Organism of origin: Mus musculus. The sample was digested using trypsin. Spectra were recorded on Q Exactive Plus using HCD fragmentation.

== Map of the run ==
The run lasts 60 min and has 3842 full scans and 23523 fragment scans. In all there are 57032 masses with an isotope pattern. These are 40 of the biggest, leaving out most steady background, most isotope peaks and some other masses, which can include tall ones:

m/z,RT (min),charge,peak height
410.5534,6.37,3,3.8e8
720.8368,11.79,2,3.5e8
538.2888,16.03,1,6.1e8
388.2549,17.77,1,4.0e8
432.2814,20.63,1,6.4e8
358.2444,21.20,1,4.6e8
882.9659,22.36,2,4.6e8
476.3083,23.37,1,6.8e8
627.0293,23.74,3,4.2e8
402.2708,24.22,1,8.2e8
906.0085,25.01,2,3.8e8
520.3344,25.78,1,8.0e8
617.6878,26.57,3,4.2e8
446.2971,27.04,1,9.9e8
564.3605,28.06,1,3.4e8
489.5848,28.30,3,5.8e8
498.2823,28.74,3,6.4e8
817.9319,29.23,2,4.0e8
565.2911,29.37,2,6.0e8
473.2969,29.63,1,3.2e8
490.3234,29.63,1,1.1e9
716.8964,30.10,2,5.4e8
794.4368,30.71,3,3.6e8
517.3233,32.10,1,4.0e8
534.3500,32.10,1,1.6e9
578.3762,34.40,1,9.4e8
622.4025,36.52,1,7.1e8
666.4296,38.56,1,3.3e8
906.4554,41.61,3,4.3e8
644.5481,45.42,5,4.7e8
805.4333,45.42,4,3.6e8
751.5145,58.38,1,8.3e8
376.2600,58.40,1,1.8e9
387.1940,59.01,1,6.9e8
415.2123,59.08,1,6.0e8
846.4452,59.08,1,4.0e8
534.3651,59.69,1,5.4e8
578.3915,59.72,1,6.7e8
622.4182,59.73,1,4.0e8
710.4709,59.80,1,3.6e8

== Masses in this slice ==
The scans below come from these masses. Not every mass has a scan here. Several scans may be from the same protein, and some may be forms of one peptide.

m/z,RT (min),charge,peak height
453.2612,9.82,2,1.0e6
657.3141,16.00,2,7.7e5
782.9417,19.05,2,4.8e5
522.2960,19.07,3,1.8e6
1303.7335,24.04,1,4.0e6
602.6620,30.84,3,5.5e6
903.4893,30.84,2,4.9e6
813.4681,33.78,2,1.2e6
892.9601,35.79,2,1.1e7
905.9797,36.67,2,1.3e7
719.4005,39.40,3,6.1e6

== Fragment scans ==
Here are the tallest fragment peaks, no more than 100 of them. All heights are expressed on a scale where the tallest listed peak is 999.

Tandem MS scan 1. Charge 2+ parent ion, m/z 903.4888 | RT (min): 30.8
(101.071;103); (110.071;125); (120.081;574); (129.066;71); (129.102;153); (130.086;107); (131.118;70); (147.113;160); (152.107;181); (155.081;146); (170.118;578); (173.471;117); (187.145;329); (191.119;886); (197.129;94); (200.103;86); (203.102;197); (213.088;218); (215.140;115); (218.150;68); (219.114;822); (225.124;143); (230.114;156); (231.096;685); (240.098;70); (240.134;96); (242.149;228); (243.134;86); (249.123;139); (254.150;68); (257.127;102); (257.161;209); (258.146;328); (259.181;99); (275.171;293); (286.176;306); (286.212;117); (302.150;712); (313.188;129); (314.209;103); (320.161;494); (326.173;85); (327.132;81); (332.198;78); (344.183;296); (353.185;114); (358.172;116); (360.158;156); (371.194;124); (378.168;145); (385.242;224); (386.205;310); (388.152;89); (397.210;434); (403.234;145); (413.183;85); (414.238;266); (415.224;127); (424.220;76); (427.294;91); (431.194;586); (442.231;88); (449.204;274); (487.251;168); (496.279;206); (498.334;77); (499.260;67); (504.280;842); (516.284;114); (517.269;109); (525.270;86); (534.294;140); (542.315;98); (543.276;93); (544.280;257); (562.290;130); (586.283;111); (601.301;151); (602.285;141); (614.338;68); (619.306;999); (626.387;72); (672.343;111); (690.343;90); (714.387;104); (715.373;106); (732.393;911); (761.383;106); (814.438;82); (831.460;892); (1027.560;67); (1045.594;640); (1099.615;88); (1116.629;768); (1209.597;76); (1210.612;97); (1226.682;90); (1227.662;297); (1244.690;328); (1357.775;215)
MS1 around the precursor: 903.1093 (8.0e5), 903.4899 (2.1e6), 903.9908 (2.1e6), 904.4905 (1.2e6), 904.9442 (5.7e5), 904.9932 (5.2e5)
Possible identities:
1. AFTELQAK(+86.04)VIDTQQK: 0.90
Matched peaks:
101.071  Q immonium
120.081  F immonium
129.102  y1-H2O
130.086  y1-NH3
147.113  y1
191.119  a2
200.103  int(QA)
203.102  int(TE-CO)
213.088  int(TE-H2O)
215.140  int(EL-CO)
219.114  b2
225.124  int(EL-H2O)
230.114  int(TQ)
231.096  int(TE)
242.149  int(LQ)
243.134  int(EL)
249.123  int(FT)
257.127  int(QQ)
257.161  y2-H2O
258.146  y2-NH3
275.171  y2
286.176  int(AK(+86.04))
286.212  int(K(+86.04)V-CO)
302.150  b3-H2O
313.188  int(LQA)
314.209  int(K(+86.04)V)
320.161  b3
326.173  int(TEL-H2O)
344.183  int(TEL)
353.185  int(ELQ-H2O)
358.172  int(TQQ)
360.158  int(FTE-H2O)
371.194  int(ELQ)
378.168  int(FTE)
386.205  y3-NH3
403.234  y3
414.238  int(QAK(+86.04))
427.294  int(K(+86.04)VI)
431.194  b4-H2O
442.231  int(ELQA)
449.204  b4
487.251  y4-NH3
498.334  int(AK(+86.04)VI)
504.280  y4
534.294  a5
544.280  b5-H2O
562.290  b5
601.301  y5-H2O
602.285  y5-NH3
614.338  y10-NH3++
619.306  y5
672.343  b6-H2O
690.343  b6
714.387  y6-H2O
732.393  y6
761.383  b7
814.438  y7-NH3
831.460  y7
1045.594  y8
1116.629  y9
1226.682  y10-H2O
1227.662  y10-NH3
1244.690  y10
1357.775  y11

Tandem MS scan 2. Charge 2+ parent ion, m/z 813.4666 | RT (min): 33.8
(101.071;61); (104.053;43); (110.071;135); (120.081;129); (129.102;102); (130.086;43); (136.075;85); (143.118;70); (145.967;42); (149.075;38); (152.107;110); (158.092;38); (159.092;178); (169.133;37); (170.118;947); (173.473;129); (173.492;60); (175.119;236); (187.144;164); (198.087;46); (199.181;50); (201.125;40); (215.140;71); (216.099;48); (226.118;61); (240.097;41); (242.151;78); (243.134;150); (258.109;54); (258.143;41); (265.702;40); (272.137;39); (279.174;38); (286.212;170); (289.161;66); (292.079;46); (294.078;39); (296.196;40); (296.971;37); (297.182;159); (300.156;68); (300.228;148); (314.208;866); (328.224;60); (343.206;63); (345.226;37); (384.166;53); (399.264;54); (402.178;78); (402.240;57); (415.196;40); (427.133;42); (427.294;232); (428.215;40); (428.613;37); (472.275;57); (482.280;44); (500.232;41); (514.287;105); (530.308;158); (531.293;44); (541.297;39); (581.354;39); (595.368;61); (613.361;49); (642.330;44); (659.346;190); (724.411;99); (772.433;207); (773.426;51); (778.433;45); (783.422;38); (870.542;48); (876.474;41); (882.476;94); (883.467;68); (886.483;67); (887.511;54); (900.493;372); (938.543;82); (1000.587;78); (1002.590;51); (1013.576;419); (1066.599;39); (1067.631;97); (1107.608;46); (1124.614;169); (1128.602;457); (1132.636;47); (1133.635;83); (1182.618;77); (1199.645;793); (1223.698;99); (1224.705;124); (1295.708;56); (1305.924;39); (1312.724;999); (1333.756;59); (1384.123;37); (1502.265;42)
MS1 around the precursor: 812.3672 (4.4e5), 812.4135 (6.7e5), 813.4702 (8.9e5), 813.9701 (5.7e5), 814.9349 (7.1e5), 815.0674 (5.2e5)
Possible identities:
1. VK(+86.04)LADIQIEQLNR: 0.90
Matched peaks:
101.071  Q immonium
158.092  y1-NH3
175.119  y1
215.140  int(IE-CO)
240.097  int(EQ-H2O)
242.151  int(IQ)
243.134  int(IE)
258.109  int(EQ)
272.137  y2-NH3
286.212  a2
289.161  y2
296.196  b2-H2O
297.182  b2-NH3
300.156  int(LAD)
300.228  int(K(+86.04)L-CO)
314.208  b2
328.224  int(K(+86.04)L)
399.264  int(K(+86.04)LA)
402.240  y3
427.294  b3
428.215  int(ADIQ)
514.287  int(K(+86.04)LAD)
530.308  y4
613.361  b5
642.330  y5-NH3
659.346  y5
772.433  y6
882.476  y7-H2O
883.467  y7-NH3
900.493  y7
1013.576  y8
1128.602  y9
1182.618  y10-NH3
1199.645  y10
1224.705  b10
1295.708  y11-NH3
1312.724  y11

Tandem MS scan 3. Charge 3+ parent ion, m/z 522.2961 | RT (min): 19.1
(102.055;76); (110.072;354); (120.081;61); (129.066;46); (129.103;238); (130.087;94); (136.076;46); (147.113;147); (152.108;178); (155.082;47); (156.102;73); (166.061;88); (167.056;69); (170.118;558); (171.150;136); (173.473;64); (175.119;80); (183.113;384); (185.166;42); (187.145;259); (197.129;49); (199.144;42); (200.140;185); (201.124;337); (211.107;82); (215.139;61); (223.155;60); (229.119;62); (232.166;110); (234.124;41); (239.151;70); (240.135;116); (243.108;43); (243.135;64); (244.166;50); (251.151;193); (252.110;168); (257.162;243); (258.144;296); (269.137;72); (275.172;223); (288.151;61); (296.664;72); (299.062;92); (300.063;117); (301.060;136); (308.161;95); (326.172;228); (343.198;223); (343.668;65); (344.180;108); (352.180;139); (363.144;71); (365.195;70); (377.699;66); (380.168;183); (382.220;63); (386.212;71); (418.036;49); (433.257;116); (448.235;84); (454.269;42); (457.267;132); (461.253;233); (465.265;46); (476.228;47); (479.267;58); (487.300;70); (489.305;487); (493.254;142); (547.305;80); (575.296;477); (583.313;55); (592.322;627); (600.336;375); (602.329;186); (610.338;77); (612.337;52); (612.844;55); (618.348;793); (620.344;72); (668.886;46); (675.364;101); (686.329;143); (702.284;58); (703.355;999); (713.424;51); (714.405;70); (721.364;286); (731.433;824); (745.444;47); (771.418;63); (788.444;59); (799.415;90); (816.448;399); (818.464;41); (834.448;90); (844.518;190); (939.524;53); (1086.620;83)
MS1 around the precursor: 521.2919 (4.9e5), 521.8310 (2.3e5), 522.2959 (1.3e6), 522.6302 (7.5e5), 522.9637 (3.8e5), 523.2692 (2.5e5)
Possible identities:
1. EVIHNQLLEK(+86.04)QK: 0.90
Matched peaks:
102.055  a1
110.072  H immonium
129.103  y1-H2O
130.087  y1-NH3
147.113  y1
201.124  a2
211.107  b2-H2O
215.139  int(LE-CO)
223.155  int(IH-CO)
229.119  b2
240.135  b4++
243.108  int(NQ)
243.135  int(LE)
251.151  int(IH)
252.110  int(HN)
257.162  y2-H2O
258.144  y2-NH3
275.172  y2
288.151  b5-H2O++
326.172  int(EK(+86.04)-H2O)
343.198  int(K(+86.04)Q)
344.180  int(EK(+86.04))
352.180  b6-H2O++
365.195  int(IHN)
380.168  int(HNQ)
457.267  int(LEK(+86.04))
461.253  b4-H2O
465.265  b8-H2O++
479.267  b4
489.305  y3
493.254  int(IHNQ)
575.296  b5-H2O
600.336  y4-H2O
612.337  y9++
612.844  y9++ isotope
618.348  y4
668.886  y10++
703.355  b6-H2O
713.424  y5-H2O
714.405  y5-NH3
721.364  b6
731.433  y5
834.448  b7
844.518  y6
1086.620  y8

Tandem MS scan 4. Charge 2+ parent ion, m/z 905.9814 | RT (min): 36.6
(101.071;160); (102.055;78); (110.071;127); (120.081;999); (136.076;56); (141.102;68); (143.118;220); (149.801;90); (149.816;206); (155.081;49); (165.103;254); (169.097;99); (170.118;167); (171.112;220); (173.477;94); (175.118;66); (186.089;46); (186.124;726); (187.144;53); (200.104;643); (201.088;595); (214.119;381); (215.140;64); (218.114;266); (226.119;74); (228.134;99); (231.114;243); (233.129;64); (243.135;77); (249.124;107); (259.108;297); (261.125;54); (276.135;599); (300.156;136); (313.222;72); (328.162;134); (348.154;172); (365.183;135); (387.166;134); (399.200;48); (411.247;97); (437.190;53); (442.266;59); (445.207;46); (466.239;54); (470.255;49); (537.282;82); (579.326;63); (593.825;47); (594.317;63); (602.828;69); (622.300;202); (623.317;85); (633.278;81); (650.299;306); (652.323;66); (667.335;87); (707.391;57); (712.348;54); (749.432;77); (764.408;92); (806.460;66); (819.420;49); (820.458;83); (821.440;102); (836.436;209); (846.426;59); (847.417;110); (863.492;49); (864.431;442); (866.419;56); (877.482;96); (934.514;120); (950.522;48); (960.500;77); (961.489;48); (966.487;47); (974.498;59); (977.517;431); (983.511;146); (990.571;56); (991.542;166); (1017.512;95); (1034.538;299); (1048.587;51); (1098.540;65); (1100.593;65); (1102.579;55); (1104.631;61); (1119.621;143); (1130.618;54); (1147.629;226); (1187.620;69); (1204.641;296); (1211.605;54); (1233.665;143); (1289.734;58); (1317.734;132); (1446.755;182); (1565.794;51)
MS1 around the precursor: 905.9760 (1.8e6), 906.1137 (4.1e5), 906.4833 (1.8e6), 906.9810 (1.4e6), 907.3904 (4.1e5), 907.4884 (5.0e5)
Possible identities:
1. NVNAGGHK(+86.04)LGLGLEFQA: 0.90
Matched peaks:
101.071  Q immonium
102.055  E immonium
110.071  H immonium
120.081  F immonium
143.118  int(LG-CO)
171.112  int(LG)
186.089  int(NA)
186.124  a2
200.104  y2-H2O
201.088  y2-NH3
214.119  b2
215.140  int(LE-CO)
218.114  y2
228.134  int(GLG)
243.135  int(LE)
276.135  int(FQ)
300.156  int(GLE)
328.162  b3
348.154  y3-NH3
365.183  y3
399.200  b4
466.239  int(GGHK(+86.04))
593.825  b12-H2O++
594.317  b12-NH3++
602.828  b12++
633.278  b7-NH3
650.299  b7
836.436  a8
846.426  b8-H2O
847.417  b8-NH3
864.431  b8
960.500  b9-NH3
977.517  b9
1017.512  b10-NH3
1034.538  b10
1119.621  a11
1147.629  b11
1187.620  b12-NH3
1204.641  b12
1289.734  a13
1317.734  b13
1446.755  b14

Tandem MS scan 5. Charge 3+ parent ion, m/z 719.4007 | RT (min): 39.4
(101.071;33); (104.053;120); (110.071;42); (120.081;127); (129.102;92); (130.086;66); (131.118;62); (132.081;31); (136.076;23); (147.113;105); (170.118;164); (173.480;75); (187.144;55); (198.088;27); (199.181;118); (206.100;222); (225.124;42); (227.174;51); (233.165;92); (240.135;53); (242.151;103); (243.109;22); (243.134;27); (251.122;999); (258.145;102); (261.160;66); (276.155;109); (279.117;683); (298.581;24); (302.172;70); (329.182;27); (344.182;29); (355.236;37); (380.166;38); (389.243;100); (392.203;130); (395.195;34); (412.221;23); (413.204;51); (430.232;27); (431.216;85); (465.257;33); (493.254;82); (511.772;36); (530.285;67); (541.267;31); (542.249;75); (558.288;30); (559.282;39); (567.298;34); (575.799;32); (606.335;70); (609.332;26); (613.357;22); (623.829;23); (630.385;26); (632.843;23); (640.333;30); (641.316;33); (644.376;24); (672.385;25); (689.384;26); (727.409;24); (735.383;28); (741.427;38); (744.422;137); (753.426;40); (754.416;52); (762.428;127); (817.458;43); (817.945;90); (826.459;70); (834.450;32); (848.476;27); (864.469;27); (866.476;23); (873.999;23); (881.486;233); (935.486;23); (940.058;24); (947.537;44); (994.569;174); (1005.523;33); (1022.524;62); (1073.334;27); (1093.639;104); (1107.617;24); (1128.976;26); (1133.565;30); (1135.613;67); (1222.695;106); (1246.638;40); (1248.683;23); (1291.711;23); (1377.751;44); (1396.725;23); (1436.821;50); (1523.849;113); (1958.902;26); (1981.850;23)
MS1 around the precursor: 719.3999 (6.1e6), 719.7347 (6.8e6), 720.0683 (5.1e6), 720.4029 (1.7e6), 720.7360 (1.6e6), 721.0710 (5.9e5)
Possible identities:
1. MFILQSK(+86.04)EVIHNQLLEK: 0.90
Matched peaks:
101.071  Q immonium
104.053  M immonium
110.071  H immonium
120.081  F immonium
129.102  y1-H2O
130.086  y1-NH3
147.113  y1
199.181  int(IL-CO)
225.124  int(LE-H2O)
227.174  int(IL)
233.165  int(FI-CO)
242.151  int(LQ)
243.109  int(NQ)
243.134  int(LE)
251.122  a2
258.145  y2-H2O
261.160  int(FI)
276.155  y2
279.117  b2
302.172  int(SK(+86.04))
329.182  int(LQS)
344.182  int(K(+86.04)E)
355.236  int(ILQ)
380.166  int(HNQ)
389.243  y3
392.203  b3
412.221  int(QSK(+86.04)-H2O)
413.204  int(SK(+86.04)E-H2O)
430.232  int(QSK(+86.04))
431.216  int(SK(+86.04)E)
493.254  int(IHNQ)
530.285  int(SK(+86.04)EV)
613.357  y5-NH3
630.385  y5
727.409  y6-NH3
744.422  y6
753.426  y12-H2O++
762.428  y12++
817.458  y13-H2O++
817.945  y13-NH3++
826.459  y13++
864.469  y7-NH3
873.999  y14-H2O++
881.486  y7
994.569  y8
1093.639  y9
1222.695  y10
1436.821  y11
1523.849  y12

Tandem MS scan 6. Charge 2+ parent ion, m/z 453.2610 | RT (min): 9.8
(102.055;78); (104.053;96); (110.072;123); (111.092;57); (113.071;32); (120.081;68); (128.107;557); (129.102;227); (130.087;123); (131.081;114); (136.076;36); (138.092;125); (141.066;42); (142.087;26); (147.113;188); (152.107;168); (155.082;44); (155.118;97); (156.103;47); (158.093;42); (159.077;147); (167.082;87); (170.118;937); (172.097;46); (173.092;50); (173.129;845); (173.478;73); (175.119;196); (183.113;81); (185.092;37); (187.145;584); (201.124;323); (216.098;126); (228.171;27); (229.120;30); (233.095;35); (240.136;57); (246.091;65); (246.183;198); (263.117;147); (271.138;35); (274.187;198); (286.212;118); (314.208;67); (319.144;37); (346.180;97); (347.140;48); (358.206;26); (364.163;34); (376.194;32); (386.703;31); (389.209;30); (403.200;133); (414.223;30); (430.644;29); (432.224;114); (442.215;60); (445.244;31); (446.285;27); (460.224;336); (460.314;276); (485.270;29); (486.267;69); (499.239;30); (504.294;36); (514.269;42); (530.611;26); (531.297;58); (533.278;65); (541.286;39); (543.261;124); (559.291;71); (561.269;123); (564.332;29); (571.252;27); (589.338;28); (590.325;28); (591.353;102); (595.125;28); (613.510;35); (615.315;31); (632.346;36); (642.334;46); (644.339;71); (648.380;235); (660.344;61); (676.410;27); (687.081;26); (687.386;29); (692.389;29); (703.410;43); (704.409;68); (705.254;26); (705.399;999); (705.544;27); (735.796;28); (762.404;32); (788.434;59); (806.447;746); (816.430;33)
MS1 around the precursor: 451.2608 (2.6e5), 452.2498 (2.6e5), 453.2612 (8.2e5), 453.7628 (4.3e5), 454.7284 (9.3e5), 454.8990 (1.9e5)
Possible identities:
1. VTGGMK(+86.04)VK: 0.90
Matched peaks:
104.053  M immonium
129.102  y1-H2O
130.087  y1-NH3
147.113  y1
173.129  a2
183.113  b2-H2O
201.124  b2
216.098  int(TGG)
228.171  y2-H2O
240.136  b3-H2O
246.091  int(GGM)
246.183  y2
347.140  int(TGGM)
403.200  int(GMK(+86.04))
460.224  int(GGMK(+86.04))
460.314  y3
591.353  y4
632.346  a6
642.334  b6-H2O
648.380  y5
660.344  b6
705.399  y6
788.434  y7-H2O
806.447  y7

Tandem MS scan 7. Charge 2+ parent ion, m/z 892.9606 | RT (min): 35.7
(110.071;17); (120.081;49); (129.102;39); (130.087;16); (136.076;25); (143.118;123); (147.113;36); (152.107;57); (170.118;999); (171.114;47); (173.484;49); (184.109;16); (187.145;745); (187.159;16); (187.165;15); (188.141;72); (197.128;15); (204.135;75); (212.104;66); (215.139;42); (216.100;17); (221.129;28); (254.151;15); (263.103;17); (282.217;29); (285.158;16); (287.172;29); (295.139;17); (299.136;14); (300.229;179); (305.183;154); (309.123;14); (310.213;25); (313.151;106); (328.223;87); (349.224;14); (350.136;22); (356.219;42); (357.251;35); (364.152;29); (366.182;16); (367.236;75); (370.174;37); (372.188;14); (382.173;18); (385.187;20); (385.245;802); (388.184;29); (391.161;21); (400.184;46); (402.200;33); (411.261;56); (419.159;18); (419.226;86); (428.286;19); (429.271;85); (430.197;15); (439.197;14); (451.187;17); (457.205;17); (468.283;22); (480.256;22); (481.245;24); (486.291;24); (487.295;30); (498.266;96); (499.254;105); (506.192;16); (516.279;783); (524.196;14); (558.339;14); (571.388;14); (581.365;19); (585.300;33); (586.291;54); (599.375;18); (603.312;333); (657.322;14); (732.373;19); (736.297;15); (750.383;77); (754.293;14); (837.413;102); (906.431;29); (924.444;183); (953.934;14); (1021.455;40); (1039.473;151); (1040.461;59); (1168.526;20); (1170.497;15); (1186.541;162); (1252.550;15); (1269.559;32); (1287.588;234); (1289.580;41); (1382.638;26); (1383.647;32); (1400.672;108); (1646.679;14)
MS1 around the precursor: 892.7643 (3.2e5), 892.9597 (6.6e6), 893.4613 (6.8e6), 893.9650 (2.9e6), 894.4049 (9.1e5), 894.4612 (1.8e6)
Possible identities:
1. GLK(+86.04)LTFDSSFSPNTGK: 0.90
Matched peaks:
120.081  F immonium
129.102  y1-H2O
130.087  y1-NH3
143.118  a2
147.113  y1
171.114  b2
184.109  int(PN-CO)
187.145  int(LT-CO)
197.128  int(LT-H2O)
204.135  y2
212.104  int(PN)
215.139  int(LT)
216.100  int(NT)
263.103  int(FD)
287.172  y3-H2O
295.139  int(PNT-H2O)
299.136  int(SPN)
300.229  int(LK(+86.04)-CO)
305.183  y3
313.151  int(PNT)
328.223  int(LK(+86.04))
350.136  int(FDS)
357.251  a3
364.152  int(TFD)
367.236  b3-H2O
370.174  int(PNTG)
385.245  b3
400.184  int(SPNT)
402.200  y4-NH3
411.261  int(K(+86.04)LT-H2O)
419.226  y4
429.271  int(K(+86.04)LT)
451.187  int(TFDS)
498.266  y5-H2O
499.254  y5-NH3
516.279  y5
581.365  b5-H2O
585.300  y6-H2O
599.375  b5
603.312  y6
732.373  y7-H2O
750.383  y7
837.413  y8
906.431  y9-H2O
924.444  y9
1021.455  y10-H2O
1039.473  y10
1168.526  y11-H2O
1186.541  y11
1287.588  y12
1383.647  y13-NH3
1400.672  y13

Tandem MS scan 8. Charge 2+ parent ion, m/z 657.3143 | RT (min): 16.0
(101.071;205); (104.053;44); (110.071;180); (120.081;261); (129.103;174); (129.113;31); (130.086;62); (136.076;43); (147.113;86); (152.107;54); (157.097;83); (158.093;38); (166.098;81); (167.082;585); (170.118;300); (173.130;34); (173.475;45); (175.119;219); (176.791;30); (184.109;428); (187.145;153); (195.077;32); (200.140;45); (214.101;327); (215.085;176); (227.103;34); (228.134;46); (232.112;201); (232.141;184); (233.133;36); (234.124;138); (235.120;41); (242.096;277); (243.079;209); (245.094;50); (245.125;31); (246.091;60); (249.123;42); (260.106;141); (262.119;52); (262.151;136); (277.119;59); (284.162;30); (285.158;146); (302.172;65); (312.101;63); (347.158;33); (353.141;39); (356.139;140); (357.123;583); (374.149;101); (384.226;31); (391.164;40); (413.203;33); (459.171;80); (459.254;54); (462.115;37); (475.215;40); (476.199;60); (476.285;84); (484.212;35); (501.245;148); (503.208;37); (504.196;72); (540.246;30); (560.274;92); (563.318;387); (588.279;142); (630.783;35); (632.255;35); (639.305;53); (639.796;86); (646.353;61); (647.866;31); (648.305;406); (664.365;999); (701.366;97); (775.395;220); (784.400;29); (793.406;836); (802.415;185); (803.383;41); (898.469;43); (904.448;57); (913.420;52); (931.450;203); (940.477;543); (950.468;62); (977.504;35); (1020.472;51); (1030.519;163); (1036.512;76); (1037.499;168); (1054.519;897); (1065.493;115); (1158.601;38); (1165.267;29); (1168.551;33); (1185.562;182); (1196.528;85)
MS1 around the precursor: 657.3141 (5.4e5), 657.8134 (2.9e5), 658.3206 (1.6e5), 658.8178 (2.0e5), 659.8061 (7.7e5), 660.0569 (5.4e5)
Possible identities:
1. QMNFETSK(+86.04)SR: 0.90
Matched peaks:
101.071  a1
104.053  M immonium
120.081  F immonium
129.113  R immonium
158.093  y1-NH3
175.119  y1
232.112  a2
234.124  int(NF-CO)
242.096  b2-H2O
243.079  b2-NH3
245.125  y2-NH3
246.091  int(MN)
249.123  int(FE-CO)
260.106  b2
262.119  int(NF)
262.151  y2
277.119  int(FE)
284.162  int(SK(+86.04)-H2O)
302.172  int(SK(+86.04))
356.139  b3-H2O
357.123  b3-NH3
374.149  b3
391.164  int(NFE)
459.254  y3-NH3
476.285  y3
503.208  b4-H2O
504.196  b4-NH3
563.318  y4
632.255  b5-H2O
646.353  y5-H2O
648.305  precursor-H2O++
664.365  y5
775.395  y6-H2O
793.406  y6
940.477  y7
1036.512  y8-H2O
1037.499  y8-NH3
1054.519  y8
1185.562  y9

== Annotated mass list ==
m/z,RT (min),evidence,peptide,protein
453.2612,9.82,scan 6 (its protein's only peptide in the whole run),VTGGMK(+86.04)VK,Rps14 (rests on one peptide)
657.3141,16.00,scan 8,QMNFETSK(+86.04)SR,Vdac1
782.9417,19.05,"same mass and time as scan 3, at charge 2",EVIHNQLLEK(+86.04)QK,Pfdn1
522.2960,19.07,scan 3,EVIHNQLLEK(+86.04)QK,Pfdn1
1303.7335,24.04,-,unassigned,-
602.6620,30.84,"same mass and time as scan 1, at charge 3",AFTELQAK(+86.04)VIDTQQK,Pfdn1
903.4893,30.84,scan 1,AFTELQAK(+86.04)VIDTQQK,Pfdn1
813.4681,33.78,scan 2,VK(+86.04)LADIQIEQLNR,Pfdn1
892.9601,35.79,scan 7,GLK(+86.04)LTFDSSFSPNTGK,Vdac1
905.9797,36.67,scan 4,NVNAGGHK(+86.04)LGLGLEFQA,Vdac1
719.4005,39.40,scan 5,MFILQSK(+86.04)EVIHNQLLEK,Pfdn1

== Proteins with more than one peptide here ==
- Scans 1, 2, 3 and 5: 4 peptides of Prefoldin subunit 1 (Pfdn1, Q9CWM4). These scans cover residues 12-39 and 67-85 of its 122 residues.
- Scans 4, 7 and 8: 3 peptides of Non-selective voltage-gated ion channel VDAC1 (Vdac1, Q60932). These scans cover residues 107-122, 167-176 and 280-296 of its 296 residues.